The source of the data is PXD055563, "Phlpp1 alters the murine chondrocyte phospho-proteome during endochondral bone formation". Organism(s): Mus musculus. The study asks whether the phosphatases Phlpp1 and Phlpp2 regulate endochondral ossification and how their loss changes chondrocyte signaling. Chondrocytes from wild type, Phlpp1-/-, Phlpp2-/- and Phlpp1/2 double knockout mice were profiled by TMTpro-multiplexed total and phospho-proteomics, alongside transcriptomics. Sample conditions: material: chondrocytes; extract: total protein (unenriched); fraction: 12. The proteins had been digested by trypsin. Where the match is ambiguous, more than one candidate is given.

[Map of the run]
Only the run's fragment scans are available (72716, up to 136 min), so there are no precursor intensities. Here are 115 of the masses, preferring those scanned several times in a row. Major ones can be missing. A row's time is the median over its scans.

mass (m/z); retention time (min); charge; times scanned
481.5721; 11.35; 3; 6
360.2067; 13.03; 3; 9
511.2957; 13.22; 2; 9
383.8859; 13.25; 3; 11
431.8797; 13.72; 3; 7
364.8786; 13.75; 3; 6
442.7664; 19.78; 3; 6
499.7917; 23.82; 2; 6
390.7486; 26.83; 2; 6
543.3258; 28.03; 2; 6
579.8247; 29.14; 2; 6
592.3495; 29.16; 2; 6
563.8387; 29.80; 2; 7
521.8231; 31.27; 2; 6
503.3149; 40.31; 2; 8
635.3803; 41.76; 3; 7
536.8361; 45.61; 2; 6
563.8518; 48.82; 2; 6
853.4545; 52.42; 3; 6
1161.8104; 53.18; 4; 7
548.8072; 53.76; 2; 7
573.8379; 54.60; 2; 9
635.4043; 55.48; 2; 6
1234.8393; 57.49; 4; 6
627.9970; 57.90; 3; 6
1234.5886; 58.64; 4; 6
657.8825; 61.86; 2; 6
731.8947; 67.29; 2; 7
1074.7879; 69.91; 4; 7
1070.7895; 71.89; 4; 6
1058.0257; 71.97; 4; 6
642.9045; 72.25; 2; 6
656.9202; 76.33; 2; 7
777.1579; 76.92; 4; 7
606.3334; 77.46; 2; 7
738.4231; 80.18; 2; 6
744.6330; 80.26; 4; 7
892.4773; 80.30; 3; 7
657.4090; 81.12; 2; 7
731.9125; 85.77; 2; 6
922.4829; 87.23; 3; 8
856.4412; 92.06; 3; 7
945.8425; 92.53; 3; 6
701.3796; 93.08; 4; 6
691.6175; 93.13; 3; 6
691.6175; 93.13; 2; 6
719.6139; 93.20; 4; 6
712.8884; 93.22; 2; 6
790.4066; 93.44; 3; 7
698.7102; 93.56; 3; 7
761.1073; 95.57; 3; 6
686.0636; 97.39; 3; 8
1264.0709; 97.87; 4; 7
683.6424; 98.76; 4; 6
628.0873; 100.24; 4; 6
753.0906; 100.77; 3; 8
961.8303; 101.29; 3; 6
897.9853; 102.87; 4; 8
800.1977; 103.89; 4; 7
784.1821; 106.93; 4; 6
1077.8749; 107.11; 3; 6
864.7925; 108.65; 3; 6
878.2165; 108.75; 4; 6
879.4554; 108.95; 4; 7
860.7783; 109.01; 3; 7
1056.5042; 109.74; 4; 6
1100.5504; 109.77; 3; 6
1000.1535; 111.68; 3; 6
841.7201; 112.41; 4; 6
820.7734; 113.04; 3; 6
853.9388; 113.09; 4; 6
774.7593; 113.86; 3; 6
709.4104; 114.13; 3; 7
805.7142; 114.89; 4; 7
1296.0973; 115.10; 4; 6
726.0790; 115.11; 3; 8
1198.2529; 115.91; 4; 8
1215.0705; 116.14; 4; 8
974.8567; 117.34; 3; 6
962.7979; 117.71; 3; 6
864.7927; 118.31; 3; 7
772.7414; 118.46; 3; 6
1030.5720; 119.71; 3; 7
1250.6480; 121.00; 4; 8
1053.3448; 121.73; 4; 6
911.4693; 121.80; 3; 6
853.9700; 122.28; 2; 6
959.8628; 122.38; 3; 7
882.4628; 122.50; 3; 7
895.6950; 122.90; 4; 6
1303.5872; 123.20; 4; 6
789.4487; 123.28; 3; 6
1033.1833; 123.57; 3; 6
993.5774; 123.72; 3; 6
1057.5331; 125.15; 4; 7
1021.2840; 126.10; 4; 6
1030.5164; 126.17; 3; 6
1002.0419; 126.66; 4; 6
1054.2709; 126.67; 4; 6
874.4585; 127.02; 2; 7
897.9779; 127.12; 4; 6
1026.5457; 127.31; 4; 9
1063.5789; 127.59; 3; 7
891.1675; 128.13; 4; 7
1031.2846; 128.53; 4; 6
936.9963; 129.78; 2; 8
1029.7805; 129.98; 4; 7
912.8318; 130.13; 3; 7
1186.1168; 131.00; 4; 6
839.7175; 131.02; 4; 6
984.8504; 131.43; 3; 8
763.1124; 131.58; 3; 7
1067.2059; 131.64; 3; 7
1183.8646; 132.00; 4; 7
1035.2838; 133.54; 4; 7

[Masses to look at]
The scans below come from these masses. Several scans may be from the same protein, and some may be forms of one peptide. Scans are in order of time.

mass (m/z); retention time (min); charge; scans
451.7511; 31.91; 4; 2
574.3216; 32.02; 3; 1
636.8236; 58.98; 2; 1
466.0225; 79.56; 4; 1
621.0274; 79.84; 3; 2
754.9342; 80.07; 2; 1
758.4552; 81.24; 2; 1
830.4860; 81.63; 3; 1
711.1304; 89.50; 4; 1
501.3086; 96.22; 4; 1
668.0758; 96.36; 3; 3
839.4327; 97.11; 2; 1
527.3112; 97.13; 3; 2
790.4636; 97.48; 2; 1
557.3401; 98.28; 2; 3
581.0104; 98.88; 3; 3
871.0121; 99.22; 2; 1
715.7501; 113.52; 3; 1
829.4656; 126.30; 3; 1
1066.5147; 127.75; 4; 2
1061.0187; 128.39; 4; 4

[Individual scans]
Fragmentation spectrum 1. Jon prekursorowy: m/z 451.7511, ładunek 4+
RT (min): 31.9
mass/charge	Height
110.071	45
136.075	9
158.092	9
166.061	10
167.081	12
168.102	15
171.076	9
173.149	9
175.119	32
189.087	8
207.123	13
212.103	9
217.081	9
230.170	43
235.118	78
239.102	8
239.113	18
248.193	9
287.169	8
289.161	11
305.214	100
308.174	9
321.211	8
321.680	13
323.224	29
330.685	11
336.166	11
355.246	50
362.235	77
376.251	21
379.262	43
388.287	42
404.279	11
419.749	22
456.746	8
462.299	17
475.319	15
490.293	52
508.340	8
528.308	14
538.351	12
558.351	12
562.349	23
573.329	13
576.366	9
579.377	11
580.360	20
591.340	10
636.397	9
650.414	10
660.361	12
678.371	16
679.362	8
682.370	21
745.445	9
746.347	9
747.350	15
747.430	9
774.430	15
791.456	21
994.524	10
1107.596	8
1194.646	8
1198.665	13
Peptide matches: {"[+304.2071]-GQTSPHTPNEK[+304.2071]": "confident, 99%"}
Source protein: Prolyl 3-hydroxylase 1 (P3h1, Q3V1T4)
Ion assignments:
110.07: imm(H)
305.21: cleaved tag
336.17: int(PHT)
362.24: b1
456.75: b6^2
462.30: a2
490.29: b2
562.35: y2-H2O
573.33: b3-H2O
580.36: y2
591.34: b3
660.36: b4-H2O
678.37: b4
774.43: y4-NH3
791.46: y4

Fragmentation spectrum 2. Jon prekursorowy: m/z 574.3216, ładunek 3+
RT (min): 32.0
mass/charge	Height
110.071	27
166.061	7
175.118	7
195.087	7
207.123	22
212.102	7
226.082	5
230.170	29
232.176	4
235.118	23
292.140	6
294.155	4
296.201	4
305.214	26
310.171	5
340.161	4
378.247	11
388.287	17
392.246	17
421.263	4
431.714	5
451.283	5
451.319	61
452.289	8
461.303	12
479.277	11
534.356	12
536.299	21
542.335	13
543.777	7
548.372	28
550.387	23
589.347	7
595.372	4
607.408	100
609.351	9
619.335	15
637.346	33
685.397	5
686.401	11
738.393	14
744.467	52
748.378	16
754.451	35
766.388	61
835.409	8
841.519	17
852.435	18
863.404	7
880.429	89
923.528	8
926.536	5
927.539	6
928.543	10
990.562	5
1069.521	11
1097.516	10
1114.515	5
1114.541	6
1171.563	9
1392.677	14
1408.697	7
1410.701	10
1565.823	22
Peptide matches: {"[+304.2071]-SSGTENPHGVK[+304.2071]": "confident, 99%"}
Source protein: Prolyl 3-hydroxylase 1 (P3h1, Q3V1T4)
Ion assignments:
110.07: imm(H)
195.09: int(HG)
207.12: int(PH-CO)
212.10: int(NP)
235.12: int(PH)
292.14: int(PHG)
294.16: int(HGV)
305.21: cleaved tag
392.25: b1
421.26: y5^2
451.28: a2
451.32: y1
479.28: b2
536.30: b3
550.39: y2
607.41: y3
609.35: a4
619.34: b4-H2O
637.35: b4
738.39: a5
744.47: y4
748.38: b5-H2O
766.39: b5
841.52: y5
852.44: a6
863.40: b6-NH3
880.43: b6
1097.52: b8-NH3
1114.54: b8
1171.56: b9

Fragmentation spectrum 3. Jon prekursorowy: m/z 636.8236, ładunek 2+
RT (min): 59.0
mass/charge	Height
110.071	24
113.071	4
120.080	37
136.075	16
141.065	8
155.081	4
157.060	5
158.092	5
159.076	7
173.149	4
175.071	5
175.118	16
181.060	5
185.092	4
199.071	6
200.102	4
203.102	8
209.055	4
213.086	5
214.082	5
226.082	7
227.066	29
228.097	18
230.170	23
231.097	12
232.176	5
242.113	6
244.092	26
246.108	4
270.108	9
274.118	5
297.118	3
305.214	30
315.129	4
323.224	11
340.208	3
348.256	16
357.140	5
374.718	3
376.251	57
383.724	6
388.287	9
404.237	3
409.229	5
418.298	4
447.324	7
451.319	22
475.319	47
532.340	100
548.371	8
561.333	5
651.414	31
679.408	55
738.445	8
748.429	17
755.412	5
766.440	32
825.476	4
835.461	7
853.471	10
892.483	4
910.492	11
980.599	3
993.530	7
Peptide matches: {"[+304.2071]-AVGFSSGTEN": "confident, 99%"}
Source protein: Prolyl 3-hydroxylase 1 (P3h1, Q3V1T4)
Ion assignments:
120.08: imm(F)
141.07: int(GT-H2O)
157.06: int(SS-H2O)
159.08: int(GT)
175.07: int(SS)
203.10: int(TE-CO)
213.09: int(TE-H2O)
228.10: int(SGT-H2O)
231.10: int(TE)
244.09: y2-H2O
246.11: int(SGT)
305.21: cleaved tag
348.26: a1
376.25: b1
447.32: a2
475.32: b2
532.34: b3
651.41: a4
679.41: b4
738.45: a5
748.43: b5-H2O
766.44: b5
825.48: a6
835.46: b6-H2O
853.47: b6
892.48: b7-H2O
910.49: b7
993.53: b8-H2O

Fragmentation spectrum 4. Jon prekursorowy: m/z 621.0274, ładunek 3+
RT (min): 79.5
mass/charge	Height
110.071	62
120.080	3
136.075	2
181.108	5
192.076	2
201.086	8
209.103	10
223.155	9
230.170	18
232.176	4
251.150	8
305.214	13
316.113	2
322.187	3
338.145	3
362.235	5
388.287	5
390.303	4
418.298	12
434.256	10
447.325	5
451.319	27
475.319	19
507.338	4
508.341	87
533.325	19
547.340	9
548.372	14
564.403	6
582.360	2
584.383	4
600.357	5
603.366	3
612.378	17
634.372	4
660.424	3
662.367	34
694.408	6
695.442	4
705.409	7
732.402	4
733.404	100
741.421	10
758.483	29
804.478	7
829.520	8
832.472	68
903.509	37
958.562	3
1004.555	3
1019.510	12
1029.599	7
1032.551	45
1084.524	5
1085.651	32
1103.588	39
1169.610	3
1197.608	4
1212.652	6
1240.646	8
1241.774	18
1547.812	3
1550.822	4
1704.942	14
Peptide matches: {"[+304.2071]-LDEAVAEAHLGK[+304.2071]": "confident, 99%"}
Source protein: Adenosylhomocysteinase (Ahcy, P50247)
Ion assignments:
110.07: imm(H)
181.11: int(AH-CO)
201.09: int(EA)
209.10: int(AH)
223.16: int(HL-CO)
251.15: int(HL)
305.21: cleaved tag
316.11: int(DEA)
322.19: int(AHL)
338.15: int(EAH)
390.30: a1
418.30: b1
451.32: y1
508.34: y2
533.33: b2
600.36: y9^2
634.37: a3
662.37: b3
705.41: a4
733.40: b4
758.48: y4
804.48: a5
829.52: y5
832.47: b5
903.51: b6
958.56: y6
1004.56: a7
1029.60: y7
1032.55: b7
1103.59: b8
1212.65: a9
1240.65: b9

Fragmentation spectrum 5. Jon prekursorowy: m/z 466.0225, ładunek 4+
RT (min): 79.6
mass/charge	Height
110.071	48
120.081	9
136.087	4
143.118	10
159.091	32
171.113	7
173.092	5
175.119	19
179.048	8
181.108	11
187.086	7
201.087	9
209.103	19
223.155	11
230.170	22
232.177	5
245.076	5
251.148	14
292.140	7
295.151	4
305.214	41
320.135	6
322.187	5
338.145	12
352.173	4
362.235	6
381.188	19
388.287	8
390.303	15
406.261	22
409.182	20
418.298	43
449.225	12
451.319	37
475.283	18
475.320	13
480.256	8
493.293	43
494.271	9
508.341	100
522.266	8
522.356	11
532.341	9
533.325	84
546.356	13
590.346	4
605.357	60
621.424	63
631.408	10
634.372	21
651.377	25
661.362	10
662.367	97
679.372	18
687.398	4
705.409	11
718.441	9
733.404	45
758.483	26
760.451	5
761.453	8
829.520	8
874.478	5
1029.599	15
Same neutral mass as scan 4, in a different charge state and at about the same time. The peaks in common include that scan's b2, b3, b4, y1, y2, y4, y5 and y7.
Peptide matches: {"[+304.2071]-LDEAVAEAHLGK[+304.2071]": "confident, 99%"}
Source protein: Adenosylhomocysteinase (Ahcy, P50247)
Ion assignments:
110.07: imm(H)
143.12: int(AV-CO)
171.11: int(AV)
173.09: int(EA-CO)
181.11: int(AH-CO)
201.09: int(EA)
209.10: int(AH)
223.16: int(HL-CO)
245.08: int(DE)
251.15: int(HL)
305.21: cleaved tag
320.14: int(EAH-H2O)
322.19: int(AHL)
338.15: int(EAH)
390.30: a1
409.18: int(AEAH)
418.30: b1
451.32: y1
508.34: y2
533.33: b2
621.42: y3
634.37: a3
662.37: b3
705.41: a4
733.40: b4
758.48: y4
829.52: y5
1029.60: y7

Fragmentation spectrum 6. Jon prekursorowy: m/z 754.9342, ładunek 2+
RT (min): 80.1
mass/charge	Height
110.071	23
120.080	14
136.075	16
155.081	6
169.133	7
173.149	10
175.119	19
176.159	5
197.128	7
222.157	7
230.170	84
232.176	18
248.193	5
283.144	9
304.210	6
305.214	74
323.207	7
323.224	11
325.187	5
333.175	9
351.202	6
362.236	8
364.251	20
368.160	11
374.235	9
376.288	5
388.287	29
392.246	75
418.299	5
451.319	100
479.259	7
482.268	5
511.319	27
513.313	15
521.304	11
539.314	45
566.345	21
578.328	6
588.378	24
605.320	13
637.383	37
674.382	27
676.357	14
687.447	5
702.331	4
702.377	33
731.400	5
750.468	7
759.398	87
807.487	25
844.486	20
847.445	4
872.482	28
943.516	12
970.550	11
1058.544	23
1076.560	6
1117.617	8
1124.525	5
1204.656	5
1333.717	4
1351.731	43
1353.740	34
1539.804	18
Peptide matches: {"[+304.2071]-SFYGIADK[+304.2071]": "confident, 99%"}
Source protein: Alpha-1,6-mannosyl-glycoprotein 2-beta-N-acetylglucosaminyltransferase (Mgat2, Q921V5)
Ion assignments:
120.08: imm(F)
136.08: imm(Y)
305.21: cleaved tag
364.25: a1
368.16: int(FYG)
392.25: b1
451.32: y1
511.32: a2
521.30: b2-H2O
539.31: b2
566.35: y2
637.38: y3
674.38: a3
702.38: b3
731.40: a4
750.47: y4
759.40: b4
807.49: y5
844.49: a5
872.48: b5
943.52: b6
970.55: y6
1058.54: b7
1117.62: y7

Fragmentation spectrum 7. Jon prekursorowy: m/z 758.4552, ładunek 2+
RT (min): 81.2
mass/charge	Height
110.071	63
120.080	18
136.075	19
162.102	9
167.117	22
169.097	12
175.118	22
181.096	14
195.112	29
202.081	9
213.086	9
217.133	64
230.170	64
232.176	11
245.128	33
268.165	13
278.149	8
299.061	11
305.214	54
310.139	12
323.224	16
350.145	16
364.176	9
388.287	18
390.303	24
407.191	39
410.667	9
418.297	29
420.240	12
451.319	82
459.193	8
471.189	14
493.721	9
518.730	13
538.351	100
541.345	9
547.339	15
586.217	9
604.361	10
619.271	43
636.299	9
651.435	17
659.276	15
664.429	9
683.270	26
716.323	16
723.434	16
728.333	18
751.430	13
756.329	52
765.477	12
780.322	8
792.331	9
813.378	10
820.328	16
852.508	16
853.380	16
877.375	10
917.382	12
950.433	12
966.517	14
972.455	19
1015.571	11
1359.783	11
Peptide matches: {"[+304.2071]-IEGFTNVK[+304.2071]": "confident, 99%"}
Source protein: PDZ domain-containing protein GIPC1 (Gipc1, Q9Z0G0)
Ion assignments:
120.08: imm(F)
305.21: cleaved tag
390.30: a1
418.30: b1
451.32: y1
547.34: b2
604.36: b3
664.43: y3
723.43: a4
751.43: b4
765.48: y4
966.52: b6

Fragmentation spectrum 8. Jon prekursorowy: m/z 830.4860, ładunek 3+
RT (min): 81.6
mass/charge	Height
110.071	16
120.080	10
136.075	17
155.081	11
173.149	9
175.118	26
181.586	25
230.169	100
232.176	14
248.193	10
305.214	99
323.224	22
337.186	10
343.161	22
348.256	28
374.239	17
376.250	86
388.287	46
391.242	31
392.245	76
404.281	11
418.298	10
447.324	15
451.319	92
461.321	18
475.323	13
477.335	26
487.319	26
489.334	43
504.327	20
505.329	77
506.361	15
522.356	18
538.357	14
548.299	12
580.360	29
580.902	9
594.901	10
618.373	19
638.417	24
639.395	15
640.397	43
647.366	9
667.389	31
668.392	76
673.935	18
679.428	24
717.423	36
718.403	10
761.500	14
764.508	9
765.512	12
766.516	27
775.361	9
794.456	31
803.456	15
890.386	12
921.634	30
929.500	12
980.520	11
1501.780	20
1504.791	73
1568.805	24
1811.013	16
Peptide matches: {"[+304.2071]-ALK[+304.2071]PGLSAYADDVEK[+304.2071]": "confident, 99%"}
Source protein: Ectonucleoside triphosphate diphosphohydrolase 6 (Entpd6, Q3U0P5)
Ion assignments:
136.08: imm(Y)
305.21: cleaved tag
348.26: a1
376.25: b1
451.32: y1
461.32: b3^2
489.33: b2
538.36: b5^2
580.36: y2
594.90: b6^2
638.42: b7^2
673.94: b8^2
679.43: y3
794.46: y4
921.63: b3
980.52: y6
1568.81: y12
1811.01: b12

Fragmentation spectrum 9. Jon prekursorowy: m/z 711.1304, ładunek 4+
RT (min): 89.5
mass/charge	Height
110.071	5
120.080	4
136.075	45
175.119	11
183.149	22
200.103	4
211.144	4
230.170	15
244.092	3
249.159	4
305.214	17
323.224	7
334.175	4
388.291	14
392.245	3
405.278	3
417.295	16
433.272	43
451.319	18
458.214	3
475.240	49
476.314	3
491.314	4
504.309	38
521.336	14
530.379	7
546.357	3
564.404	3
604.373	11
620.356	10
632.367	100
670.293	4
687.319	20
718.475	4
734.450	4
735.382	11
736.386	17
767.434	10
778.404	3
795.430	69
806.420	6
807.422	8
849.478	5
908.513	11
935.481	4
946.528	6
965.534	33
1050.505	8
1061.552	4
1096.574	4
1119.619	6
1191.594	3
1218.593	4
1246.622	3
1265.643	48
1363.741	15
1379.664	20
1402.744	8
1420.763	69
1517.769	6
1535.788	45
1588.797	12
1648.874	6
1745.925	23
Peptide matches: {"[+304.2071]-QAQYLGMPIN[+0.9840]GPFK[+304.2071]PDHYR": "confident, 99%"}
Source protein: Adenosylhomocysteinase (Ahcy, P50247)
Ion assignments:
110.07: imm(H)
120.08: imm(F)
136.08: imm(Y)
175.12: y1
183.15: int(PI-CO)
200.10: int(AQ)
211.14: int(PI)
305.21: cleaved tag
334.18: int(YLG)
405.28: a1
433.27: b1
458.21: y3-NH3
475.24: y3
476.31: a2
504.31: b2
604.37: a3
632.37: b3
670.29: y5-NH3
687.32: y5
734.45: int(GPFK[+304.2071])
767.43: a4
778.40: b4-NH3
795.43: b4
908.51: b5
965.53: b6
1096.57: b7
1119.62: y6
1363.74: y8
1402.74: y9-H2O
1420.76: y9
1517.77: y10-H2O
1535.79: y10
1648.87: y11
1745.93: y12

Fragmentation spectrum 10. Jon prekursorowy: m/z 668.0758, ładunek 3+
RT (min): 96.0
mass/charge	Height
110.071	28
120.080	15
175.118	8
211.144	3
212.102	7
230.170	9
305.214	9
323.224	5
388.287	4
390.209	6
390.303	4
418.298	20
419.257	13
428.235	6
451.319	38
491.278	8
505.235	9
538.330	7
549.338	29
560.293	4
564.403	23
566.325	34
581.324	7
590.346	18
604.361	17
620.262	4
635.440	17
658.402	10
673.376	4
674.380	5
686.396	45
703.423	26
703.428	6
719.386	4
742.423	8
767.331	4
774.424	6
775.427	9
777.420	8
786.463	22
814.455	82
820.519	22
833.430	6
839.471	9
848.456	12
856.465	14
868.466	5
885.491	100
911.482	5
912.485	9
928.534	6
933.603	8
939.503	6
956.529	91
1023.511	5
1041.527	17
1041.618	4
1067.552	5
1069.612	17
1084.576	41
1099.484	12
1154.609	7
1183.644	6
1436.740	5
Peptide matches: {"[+304.2071]-LMHQAALLGQALK[+304.2071]": "confident, 99%"}
Source protein: Thioredoxin reductase 1, cytoplasmic (Txnrd1, Q9JMH6)
Ion assignments:
110.07: imm(H)
305.21: cleaved tag
390.30: a1
418.30: b1
451.32: y1
549.34: b2
564.40: y2
635.44: y3
658.40: a3
686.40: b3
786.46: a4
814.46: b4
820.52: y5
868.47: b5-NH3
885.49: b5
928.53: a6
933.60: y6
939.50: b6-NH3
956.53: b6
1041.62: a7
1069.61: b7

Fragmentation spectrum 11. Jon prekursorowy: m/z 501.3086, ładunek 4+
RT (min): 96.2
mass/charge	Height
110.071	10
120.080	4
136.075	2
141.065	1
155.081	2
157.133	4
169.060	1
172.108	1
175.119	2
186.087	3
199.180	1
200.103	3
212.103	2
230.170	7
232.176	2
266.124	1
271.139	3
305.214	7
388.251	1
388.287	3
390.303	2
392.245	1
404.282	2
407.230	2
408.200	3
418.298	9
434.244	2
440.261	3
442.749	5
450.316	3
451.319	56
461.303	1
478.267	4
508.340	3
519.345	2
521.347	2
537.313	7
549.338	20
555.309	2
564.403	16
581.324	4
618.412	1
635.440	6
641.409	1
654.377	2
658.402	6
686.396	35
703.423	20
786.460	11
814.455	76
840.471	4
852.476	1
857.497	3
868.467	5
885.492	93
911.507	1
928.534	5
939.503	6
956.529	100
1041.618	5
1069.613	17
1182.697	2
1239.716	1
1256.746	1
The same neutral mass as scan 10, at another charge and at about the same time. Recurring here: that scan's b3, b4, b5, b6, b7, y1, y2 and y3.
Peptide matches: {"[+304.2071]-LMHQAALLGQALK[+304.2071]": "confident, 99%"}
Source protein: Thioredoxin reductase 1, cytoplasmic (Txnrd1, Q9JMH6)
Ion assignments:
110.07: imm(H)
172.11: int(QA-CO)
186.09: int(GQ)
200.10: int(QA)
266.12: int(HQ)
271.14: int(QAA)
305.21: cleaved tag
390.30: a1
408.20: int(HQAA)
418.30: b1
434.24: b5-H2O^2
451.32: y1
521.35: a2
549.34: b2
564.40: y2
618.41: y3-NH3
635.44: y3
658.40: a3
686.40: b3
786.46: a4
814.46: b4
857.50: a5
868.47: b5-NH3
885.49: b5
928.53: a6
939.50: b6-NH3
956.53: b6
1041.62: a7
1069.61: b7
1182.70: b8
1239.72: b9

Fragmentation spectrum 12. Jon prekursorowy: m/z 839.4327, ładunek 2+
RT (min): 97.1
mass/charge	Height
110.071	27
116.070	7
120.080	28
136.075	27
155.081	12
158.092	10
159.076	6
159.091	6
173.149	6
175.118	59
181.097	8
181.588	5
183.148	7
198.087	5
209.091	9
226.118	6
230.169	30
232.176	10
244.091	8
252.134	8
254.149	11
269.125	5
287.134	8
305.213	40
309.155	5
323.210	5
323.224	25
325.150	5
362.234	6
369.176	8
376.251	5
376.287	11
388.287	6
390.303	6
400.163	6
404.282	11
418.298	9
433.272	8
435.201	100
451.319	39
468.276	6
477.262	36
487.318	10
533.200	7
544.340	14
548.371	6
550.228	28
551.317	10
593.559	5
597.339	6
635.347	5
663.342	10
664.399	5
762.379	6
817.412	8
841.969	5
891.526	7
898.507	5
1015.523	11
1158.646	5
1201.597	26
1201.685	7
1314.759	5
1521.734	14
Peptide matches: {"[+304.2071]-GDWPGVVLN[+0.9840]MER": "confident, 99%"}
Source protein: Prolyl 3-hydroxylase 1 (P3h1, Q3V1T4)
Ion assignments:
158.09: y1-NH3
159.09: imm(W)
175.12: y1
254.15: int(PGV)
287.13: y2-NH3
305.21: cleaved tag
362.23: b1
435.20: y3
477.26: b2
533.20: y4-NH3
550.23: y4
635.35: a3
663.34: b3
762.38: y6
817.41: b5
1015.52: y9
1201.60: y10

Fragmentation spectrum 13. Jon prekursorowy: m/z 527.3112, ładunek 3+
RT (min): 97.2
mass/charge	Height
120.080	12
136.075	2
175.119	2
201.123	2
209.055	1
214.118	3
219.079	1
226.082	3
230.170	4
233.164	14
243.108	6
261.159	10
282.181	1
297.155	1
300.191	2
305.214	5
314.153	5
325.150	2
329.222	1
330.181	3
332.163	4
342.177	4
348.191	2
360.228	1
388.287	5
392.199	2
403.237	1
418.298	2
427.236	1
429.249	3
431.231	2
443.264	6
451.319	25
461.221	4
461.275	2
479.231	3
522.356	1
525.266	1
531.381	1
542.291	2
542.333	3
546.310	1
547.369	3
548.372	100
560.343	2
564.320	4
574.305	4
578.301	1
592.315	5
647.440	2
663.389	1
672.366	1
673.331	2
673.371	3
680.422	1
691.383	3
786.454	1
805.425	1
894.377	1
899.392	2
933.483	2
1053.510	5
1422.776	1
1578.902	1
Peptide matches: {"FLMSLVNQVPK[+304.2071]": "confident, 99%"}
Source protein: Eukaryotic translation initiation factor 3 subunit F (Eif3f, Q9DCH4)
Ion assignments:
120.08: imm(F)
201.12: int(SL)
214.12: int(VN)
219.08: int(MS)
233.16: a2
243.11: int(NQ)
261.16: b2
282.18: int(SLV-H2O)
300.19: int(SLV)
305.21: cleaved tag
314.15: int(LMS-H2O)
332.16: int(LMS)
342.18: int(VNQ)
392.20: b3
431.23: int(MSLV)
451.32: y1
461.22: b4-H2O
479.23: b4
548.37: y2
564.32: a5
574.31: b5-H2O
592.32: b5
647.44: y3
663.39: a6
673.37: b6-H2O
691.38: b6
805.43: b7
933.48: b8

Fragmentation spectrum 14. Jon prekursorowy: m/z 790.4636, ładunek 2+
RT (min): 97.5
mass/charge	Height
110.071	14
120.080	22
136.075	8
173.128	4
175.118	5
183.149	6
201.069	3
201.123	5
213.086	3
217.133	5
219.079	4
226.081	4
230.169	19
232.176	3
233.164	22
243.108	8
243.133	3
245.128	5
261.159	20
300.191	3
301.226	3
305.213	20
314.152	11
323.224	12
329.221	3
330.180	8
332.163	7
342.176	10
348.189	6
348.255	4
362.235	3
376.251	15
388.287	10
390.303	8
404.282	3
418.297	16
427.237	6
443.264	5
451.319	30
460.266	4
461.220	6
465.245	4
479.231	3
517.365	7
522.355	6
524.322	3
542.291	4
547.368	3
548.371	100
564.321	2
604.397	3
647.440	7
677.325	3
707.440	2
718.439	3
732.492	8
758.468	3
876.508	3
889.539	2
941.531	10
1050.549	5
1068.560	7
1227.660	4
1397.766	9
The same neutral mass as scan 13, in a different charge state and at about the same time. Recurring here: that scan's b2, b4, y1, y2 and y3.
Peptide matches: {"FLMSLVNQVPK[+304.2071]": "probable, 90%", "FLSMLVNQVPK[+304.2071]": "unlikely, 10%"}
These differ by one swap of neighbours.
Source protein: Eukaryotic translation initiation factor 3 subunit F (Eif3f, Q9DCH4)
Ion assignments for the first candidate:
120.08: imm(F)
233.16: a2
261.16: b2
300.19: int(SLV)
305.21: cleaved tag
314.15: int(LMS-H2O)
332.16: int(LMS)
342.18: int(VNQ)
451.32: y1
461.22: b4-H2O
479.23: b4
548.37: y2
647.44: y3
758.47: y4-NH3
889.54: y5

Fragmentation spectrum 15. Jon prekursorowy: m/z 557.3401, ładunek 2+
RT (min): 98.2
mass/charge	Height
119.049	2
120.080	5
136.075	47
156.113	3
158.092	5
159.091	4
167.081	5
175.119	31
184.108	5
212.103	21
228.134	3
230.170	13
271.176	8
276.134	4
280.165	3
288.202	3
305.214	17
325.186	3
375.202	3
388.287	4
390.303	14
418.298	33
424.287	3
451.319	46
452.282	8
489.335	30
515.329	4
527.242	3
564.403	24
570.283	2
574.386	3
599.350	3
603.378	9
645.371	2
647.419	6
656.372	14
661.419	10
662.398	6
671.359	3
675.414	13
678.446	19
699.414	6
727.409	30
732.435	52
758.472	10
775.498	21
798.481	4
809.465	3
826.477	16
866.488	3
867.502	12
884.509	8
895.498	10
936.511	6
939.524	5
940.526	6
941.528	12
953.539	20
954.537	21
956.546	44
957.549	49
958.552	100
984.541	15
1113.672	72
Peptide matches: {"[+304.2071]-FFGAVLR": "probable, 90%"}
Source protein: Prolyl 3-hydroxylase 1 (P3h1, Q3V1T4)
Ion assignments:
120.08: imm(F)
158.09: y1-NH3
175.12: y1
271.18: y2-NH3
288.20: y2
305.21: cleaved tag
424.29: a1
452.28: b1
515.33: y5
599.35: b2
645.37: y6-NH3
656.37: b3
662.40: y6
699.41: a4
727.41: b4
798.48: a5
826.48: b5
1113.67: p

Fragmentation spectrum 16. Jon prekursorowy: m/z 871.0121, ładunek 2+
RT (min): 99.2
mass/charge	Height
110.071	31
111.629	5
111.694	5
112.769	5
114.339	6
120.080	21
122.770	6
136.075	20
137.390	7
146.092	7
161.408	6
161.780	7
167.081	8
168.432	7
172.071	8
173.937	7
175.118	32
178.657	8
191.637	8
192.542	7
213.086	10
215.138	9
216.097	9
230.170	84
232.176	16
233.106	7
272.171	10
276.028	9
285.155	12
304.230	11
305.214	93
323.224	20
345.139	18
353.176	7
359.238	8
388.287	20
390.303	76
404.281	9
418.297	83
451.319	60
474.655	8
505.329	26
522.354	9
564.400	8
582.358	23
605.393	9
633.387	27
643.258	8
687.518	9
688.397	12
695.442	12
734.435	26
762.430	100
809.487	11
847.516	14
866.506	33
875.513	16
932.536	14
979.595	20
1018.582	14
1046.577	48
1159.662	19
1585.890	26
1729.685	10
Peptide matches: {"[+304.2071]-ISQEIGNLMK[+304.2071]": "confident, 99%"}
Source protein: Prolyl 3-hydroxylase 1 (P3h1, Q3V1T4)
Ion assignments:
172.07: int(GN)
216.10: int(SQ)
285.16: int(IGN)
305.21: cleaved tag
345.14: int(SQE)
390.30: a1
418.30: b1
451.32: y1
505.33: b2
582.36: y2
605.39: a3
633.39: b3
695.44: y3
734.44: a4
762.43: b4
809.49: y4
847.52: a5
866.51: y5
875.51: b5
932.54: b6
979.60: y6
1018.58: a7
1046.58: b7
1159.66: b8

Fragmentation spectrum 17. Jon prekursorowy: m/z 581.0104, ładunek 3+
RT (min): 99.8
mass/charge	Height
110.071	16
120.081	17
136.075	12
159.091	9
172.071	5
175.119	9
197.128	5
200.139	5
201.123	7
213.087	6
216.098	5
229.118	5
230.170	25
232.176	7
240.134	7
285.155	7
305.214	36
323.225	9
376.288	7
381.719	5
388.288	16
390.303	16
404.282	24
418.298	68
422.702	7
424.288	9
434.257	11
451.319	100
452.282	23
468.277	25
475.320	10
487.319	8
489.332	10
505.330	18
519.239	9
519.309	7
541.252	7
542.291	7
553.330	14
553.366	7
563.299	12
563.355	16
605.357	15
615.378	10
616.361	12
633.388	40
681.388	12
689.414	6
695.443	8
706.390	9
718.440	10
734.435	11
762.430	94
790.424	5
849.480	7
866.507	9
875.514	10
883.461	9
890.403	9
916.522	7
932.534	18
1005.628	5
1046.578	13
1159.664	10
Same neutral mass as scan 16, at another charge. Recurring here: scan 16's b4, b5, b6, b7, b8, y1, y3 and y5.
Peptide matches: {"[+304.2071]-ISQEIGNLMK[+304.2071]": "confident, 99%"}
Source protein: Prolyl 3-hydroxylase 1 (P3h1, Q3V1T4)
Ion assignments:
172.07: int(GN)
216.10: int(SQ)
285.16: int(IGN)
305.21: cleaved tag
390.30: a1
418.30: b1
451.32: y1
487.32: b2-H2O
505.33: b2
615.38: b3-H2O
616.36: b3-NH3
633.39: b3
695.44: y3
734.44: a4
762.43: b4
849.48: y5-NH3
866.51: y5
875.51: b5
932.53: b6
1046.58: b7
1159.66: b8

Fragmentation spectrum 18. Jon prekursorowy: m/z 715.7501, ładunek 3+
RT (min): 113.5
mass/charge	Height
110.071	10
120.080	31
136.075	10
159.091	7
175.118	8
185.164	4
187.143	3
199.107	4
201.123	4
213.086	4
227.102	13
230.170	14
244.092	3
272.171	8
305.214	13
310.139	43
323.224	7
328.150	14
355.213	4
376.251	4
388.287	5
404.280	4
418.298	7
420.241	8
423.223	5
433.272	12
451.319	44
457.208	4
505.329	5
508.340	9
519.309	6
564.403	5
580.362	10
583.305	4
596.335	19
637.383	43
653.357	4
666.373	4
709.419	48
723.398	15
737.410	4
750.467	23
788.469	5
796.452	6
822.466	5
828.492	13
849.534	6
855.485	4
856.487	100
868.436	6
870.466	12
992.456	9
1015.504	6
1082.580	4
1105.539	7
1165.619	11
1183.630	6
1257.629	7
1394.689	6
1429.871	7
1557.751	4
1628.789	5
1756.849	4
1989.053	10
Peptide matches: {"[+304.2071]-QYLFPETLVIGEK[+304.2071]": "confident, 99%"}
Source protein: Alpha-1,6-mannosyl-glycoprotein 2-beta-N-acetylglucosaminyltransferase (Mgat2, Q921V5)
Ion assignments:
120.08: imm(F)
136.08: imm(Y)
199.11: int(PE-CO)
227.10: int(PE)
305.21: cleaved tag
310.14: int(PET-H2O)
328.15: int(PET)
433.27: b1
451.32: y1
580.36: y2
596.34: b2
637.38: y3
709.42: b3
750.47: y4
828.49: a4
849.53: y5
856.49: b4
1082.58: b6
1165.62: b7-H2O
1183.63: b7

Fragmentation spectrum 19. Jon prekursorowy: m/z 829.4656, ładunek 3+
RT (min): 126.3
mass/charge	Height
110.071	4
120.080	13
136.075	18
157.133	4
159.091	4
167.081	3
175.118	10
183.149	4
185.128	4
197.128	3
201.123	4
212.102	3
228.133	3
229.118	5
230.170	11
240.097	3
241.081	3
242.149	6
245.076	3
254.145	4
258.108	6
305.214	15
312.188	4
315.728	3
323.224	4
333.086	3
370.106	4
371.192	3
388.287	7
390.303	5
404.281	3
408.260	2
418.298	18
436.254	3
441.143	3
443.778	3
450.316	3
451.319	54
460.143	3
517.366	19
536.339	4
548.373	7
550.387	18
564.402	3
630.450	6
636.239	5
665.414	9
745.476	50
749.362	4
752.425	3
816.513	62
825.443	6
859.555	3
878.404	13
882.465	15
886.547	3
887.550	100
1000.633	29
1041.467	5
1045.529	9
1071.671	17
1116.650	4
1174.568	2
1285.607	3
Peptide matches: {"[+304.2071]-LVLDAALALQEYGC[+57.0215]DVK[+304.2071]": "confident, 99%"}
Source protein: Alpha-1,3/1,6-mannosyltransferase ALG2 (Alg2, Q9DBE8)
Ion assignments:
136.08: imm(Y)
157.13: int(AL-CO)
185.13: int(AL)
201.12: int(LD-CO)
229.12: int(LD)
240.10: int(QE-H2O)
242.15: int(LQ)
258.11: int(QE)
305.21: cleaved tag
333.09: int(GC[+57.0215]D)
371.19: int(LQE)
390.30: a1
418.30: b1
451.32: y1
517.37: b2
550.39: y2
630.45: b3
665.41: y3
745.48: b4
816.51: b5
825.44: y4
859.56: a6
882.47: y5
887.55: b6
1000.63: b7
1045.53: y6
1071.67: b8
1174.57: y7
1285.61: y8-NH3

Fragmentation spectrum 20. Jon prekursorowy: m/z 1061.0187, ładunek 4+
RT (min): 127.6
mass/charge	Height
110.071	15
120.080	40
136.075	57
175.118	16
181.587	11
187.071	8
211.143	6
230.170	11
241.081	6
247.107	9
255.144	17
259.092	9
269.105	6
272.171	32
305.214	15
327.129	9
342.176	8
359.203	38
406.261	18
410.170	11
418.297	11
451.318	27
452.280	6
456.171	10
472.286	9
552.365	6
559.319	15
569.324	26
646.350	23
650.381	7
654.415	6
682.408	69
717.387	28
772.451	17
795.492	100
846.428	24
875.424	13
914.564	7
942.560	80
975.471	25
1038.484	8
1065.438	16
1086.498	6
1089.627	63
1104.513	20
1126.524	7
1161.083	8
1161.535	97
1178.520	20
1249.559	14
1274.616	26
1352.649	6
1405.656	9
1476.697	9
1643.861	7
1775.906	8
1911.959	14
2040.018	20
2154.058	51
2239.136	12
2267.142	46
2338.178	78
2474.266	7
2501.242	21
Peptide matches: {"[+304.2071]-TYLLFFPNDEVMHQNLAYYTAMLGEEEASSISPR": "confident, 99%"}
Source protein: Prolyl 3-hydroxylase 1 (P3h1, Q3V1T4)
Ion assignments:
110.07: imm(H)
120.08: imm(F)
136.08: imm(Y)
175.12: y1
187.07: int(GE)
241.08: int(EE-H2O)
255.14: y2-NH3
259.09: int(EE)
269.11: int(MH)
272.17: y2
305.21: cleaved tag
327.13: int(PND)
342.18: y3-NH3
359.20: y3
406.26: b1
456.17: int(PNDE)
472.29: y4
559.32: y5
569.32: b2
646.35: y6
654.42: a3
682.41: b3
717.39: y7
795.49: b4
846.43: y8
914.56: a5
942.56: b5
975.47: y9
1086.50: y10-H2O
1089.63: b6
1104.51: y10
1161.08: b17-NH3^2
1161.54: y11
1274.62: y12
1405.66: y13
1476.70: y14
1643.86: b11
1911.96: b13
2040.02: b14
2154.06: b15
2239.14: a16
2267.14: b16
2338.18: b17
2501.24: b18
Likely co-fragmented peptide: [+304.2071]-FMYEYSINYGQAPLTLLVGYTK[+304.2071]/3 at m/z 1060.57, with y1 451.32, y2 552.37, y4 772.45, b4 875.42, b5 1038.48, b8 1352.65

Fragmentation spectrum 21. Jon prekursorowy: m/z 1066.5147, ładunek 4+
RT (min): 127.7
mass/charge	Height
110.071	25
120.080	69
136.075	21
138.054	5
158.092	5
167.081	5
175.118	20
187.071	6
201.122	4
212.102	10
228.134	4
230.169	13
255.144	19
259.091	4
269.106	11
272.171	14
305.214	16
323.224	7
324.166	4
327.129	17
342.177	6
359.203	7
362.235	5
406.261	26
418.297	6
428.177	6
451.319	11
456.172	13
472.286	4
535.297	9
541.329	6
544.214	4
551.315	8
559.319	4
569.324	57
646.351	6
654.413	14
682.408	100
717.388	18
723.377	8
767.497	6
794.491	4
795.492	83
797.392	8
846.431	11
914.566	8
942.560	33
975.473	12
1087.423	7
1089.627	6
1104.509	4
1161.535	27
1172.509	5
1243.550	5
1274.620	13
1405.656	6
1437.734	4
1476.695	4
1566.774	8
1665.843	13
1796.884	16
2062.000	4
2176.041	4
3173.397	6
Against scan 20, this peptide measures about 21.98 Da heavier. The peaks in common include that scan's y7, y8, y9, y10, y11, y12, y13 and y14. Moved by the same mass: scan 20's b11 to 1665.84, b14 to 2062.00, b15 to 2176.04.
Peptide matches: {"[+304.2071]-TYLLFFPNDEVMHQNLAYYTAMLGEEEASSISPR and a sodium ion in place of a proton (+21.982 Da), position not fixed by the fragments": "probable, 90%"}
Source protein: Prolyl 3-hydroxylase 1 (P3h1, Q3V1T4)
Ion assignments:
110.07: imm(H)
120.08: imm(F)
136.08: imm(Y)
158.09: y1-NH3
175.12: y1
187.07: int(GE)
201.12: int(SI)
212.10: int(PN)
228.13: y4-NH3^2
255.14: y2-NH3
259.09: int(EE)
269.11: int(MH)
272.17: y2
305.21: cleaved tag
327.13: int(PND)
342.18: y3-NH3
359.20: y3
406.26: b1
472.29: y4
541.33: a2
551.32: b2-H2O
559.32: y5
569.32: b2
646.35: y6
654.41: a3
682.41: b3
717.39: y7
767.50: a4
795.49: b4
846.43: y8
914.57: a5
942.56: b5
975.47: y9
1089.63: b6
1104.51: y10
1161.54: y11
1274.62: y12
1405.66: y13
1476.70: y14
1566.77: b10
1665.84: b11
1796.88: b12
2062.00: b14
2176.04: b15

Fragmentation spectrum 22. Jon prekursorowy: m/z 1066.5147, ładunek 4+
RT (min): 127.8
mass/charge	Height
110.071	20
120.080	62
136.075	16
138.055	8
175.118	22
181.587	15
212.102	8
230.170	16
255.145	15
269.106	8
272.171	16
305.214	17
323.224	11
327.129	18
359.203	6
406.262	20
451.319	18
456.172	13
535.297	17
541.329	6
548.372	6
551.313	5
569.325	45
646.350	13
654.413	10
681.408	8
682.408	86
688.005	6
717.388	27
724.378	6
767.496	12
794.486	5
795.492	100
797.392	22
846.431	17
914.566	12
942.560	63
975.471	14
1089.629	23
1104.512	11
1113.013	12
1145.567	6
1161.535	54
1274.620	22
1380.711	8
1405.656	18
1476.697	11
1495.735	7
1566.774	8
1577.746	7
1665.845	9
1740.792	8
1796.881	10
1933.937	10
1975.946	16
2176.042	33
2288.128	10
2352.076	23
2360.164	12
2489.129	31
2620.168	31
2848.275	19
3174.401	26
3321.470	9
The same precursor as scan 21 and at about the same time. Recurring here: that scan's y7, y8, y9, y10, y11, y12, y13 and y14.
Peptide matches: {"[+304.2071]-TYLLFFPNDEVMHQNLAYYTAMLGEEEASSISPR plus a sodium ion in place of a proton (+21.982 Da), site not determined": "probable, 90%"}
Source protein: Prolyl 3-hydroxylase 1 (P3h1, Q3V1T4)
Ion assignments:
110.07: imm(H)
120.08: imm(F)
136.08: imm(Y)
175.12: y1
212.10: int(PN)
255.15: y2-NH3
269.11: int(MH)
272.17: y2
305.21: cleaved tag
327.13: int(PND)
359.20: y3
406.26: b1
541.33: a2
551.31: b2-H2O
569.33: b2
646.35: y6
654.41: a3
682.41: b3
717.39: y7
767.50: a4
795.49: b4
846.43: y8
914.57: a5
942.56: b5
975.47: y9
1089.63: b6
1104.51: y10
1161.54: y11
1274.62: y12
1405.66: y13
1476.70: y14
1566.77: b10
1577.75: y15
1665.85: b11
1740.79: y16
1796.88: b12
1933.94: b13
2176.04: b15
2360.16: b17
2848.28: y25
3174.40: y28
3321.47: y29

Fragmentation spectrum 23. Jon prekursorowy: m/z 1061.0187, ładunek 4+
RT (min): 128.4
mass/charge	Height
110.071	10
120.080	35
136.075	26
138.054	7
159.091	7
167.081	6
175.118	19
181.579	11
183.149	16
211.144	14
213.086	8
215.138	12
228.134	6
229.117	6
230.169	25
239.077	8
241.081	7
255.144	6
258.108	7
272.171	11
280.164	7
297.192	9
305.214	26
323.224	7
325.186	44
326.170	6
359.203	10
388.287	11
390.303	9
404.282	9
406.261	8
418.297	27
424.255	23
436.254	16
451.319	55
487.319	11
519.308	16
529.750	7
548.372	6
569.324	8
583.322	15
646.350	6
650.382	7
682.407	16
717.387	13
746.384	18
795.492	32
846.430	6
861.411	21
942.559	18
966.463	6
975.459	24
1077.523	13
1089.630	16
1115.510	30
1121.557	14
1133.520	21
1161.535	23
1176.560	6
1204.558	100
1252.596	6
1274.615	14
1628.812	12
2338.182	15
Same precursor as scan 20. The peaks in common include scan 20's y1, y2, y3, y6, y7, y8, y11 and y12.
Peptide matches: {"[+304.2071]-TYLLFFPNDEVMHQNLAYYTAMLGEEEASSISPR": "confident, 99%"}
Source protein: Prolyl 3-hydroxylase 1 (P3h1, Q3V1T4)
Ion assignments:
110.07: imm(H)
120.08: imm(F)
136.08: imm(Y)
175.12: y1
228.13: y4-NH3^2
255.14: y2-NH3
272.17: y2
280.16: y5^2
305.21: cleaved tag
359.20: y3
406.26: b1
569.32: b2
646.35: y6
682.41: b3
717.39: y7
795.49: b4
846.43: y8
942.56: b5
1089.63: b6
1161.54: y11
1274.62: y12
2338.18: b17

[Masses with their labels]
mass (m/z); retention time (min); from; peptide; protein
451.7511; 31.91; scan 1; [+304.2071]-GQTSPHTPNEK[+304.2071]; P3h1
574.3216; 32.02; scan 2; [+304.2071]-SSGTENPHGVK[+304.2071]; P3h1
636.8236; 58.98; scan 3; [+304.2071]-AVGFSSGTEN; P3h1
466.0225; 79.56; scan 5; [+304.2071]-LDEAVAEAHLGK[+304.2071]; Ahcy
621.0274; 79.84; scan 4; [+304.2071]-LDEAVAEAHLGK[+304.2071]; Ahcy
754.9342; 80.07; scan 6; [+304.2071]-SFYGIADK[+304.2071]; Mgat2
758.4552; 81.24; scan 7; [+304.2071]-IEGFTNVK[+304.2071]; Gipc1
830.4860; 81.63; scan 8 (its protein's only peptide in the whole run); [+304.2071]-ALK[+304.2071]PGLSAYADDVEK[+304.2071]; Entpd6 (rests on one peptide)
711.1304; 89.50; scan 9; [+304.2071]-QAQYLGMPIN[+0.9840]GPFK[+304.2071]PDHYR; Ahcy
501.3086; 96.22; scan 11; [+304.2071]-LMHQAALLGQALK[+304.2071]; Txnrd1
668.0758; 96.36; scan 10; [+304.2071]-LMHQAALLGQALK[+304.2071]; Txnrd1
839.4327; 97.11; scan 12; [+304.2071]-GDWPGVVLN[+0.9840]MER; P3h1
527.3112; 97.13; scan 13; FLMSLVNQVPK[+304.2071]; Eif3f
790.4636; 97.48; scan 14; FLMSLVNQVPK[+304.2071]; Eif3f
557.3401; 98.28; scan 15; [+304.2071]-FFGAVLR; P3h1
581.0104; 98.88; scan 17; [+304.2071]-ISQEIGNLMK[+304.2071]; P3h1
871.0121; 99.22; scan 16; [+304.2071]-ISQEIGNLMK[+304.2071]; P3h1
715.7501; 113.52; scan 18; [+304.2071]-QYLFPETLVIGEK[+304.2071]; Mgat2
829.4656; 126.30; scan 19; [+304.2071]-LVLDAALALQEYGC[+57.0215]DVK[+304.2071]; Alg2
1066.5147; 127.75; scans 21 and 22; [+304.2071]-TYLLFFPNDEVMHQNLAYYTAMLGEEEASSISPR plus a sodium ion in place of a proton (+21.982 Da), site not determined; P3h1
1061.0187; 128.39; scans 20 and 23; [+304.2071]-TYLLFFPNDEVMHQNLAYYTAMLGEEEASSISPR; P3h1

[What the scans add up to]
- Scans 1, 2, 3, 12, 15, 16, 17, 20, 21, 22 and 23: 7 peptides of Prolyl 3-hydroxylase 1 (P3h1, Q3V1T4). These scans cover residues 50-61, 112-118, 329-362, 420-429, 505-515 and 651-665 of its 739 residues.
- Scans 4, 5 and 9: 2 peptides of Adenosylhomocysteinase (Ahcy, P50247). These scans cover residues 390-401 and 413-431 of its 432 residues.
- Scans 6 and 18: 2 peptides of Alpha-1,6-mannosyl-glycoprotein 2-beta-N-acetylglucosaminyltransferase (Mgat2, Q921V5). These scans cover residues 294-301 and 399-411 of its 442 residues.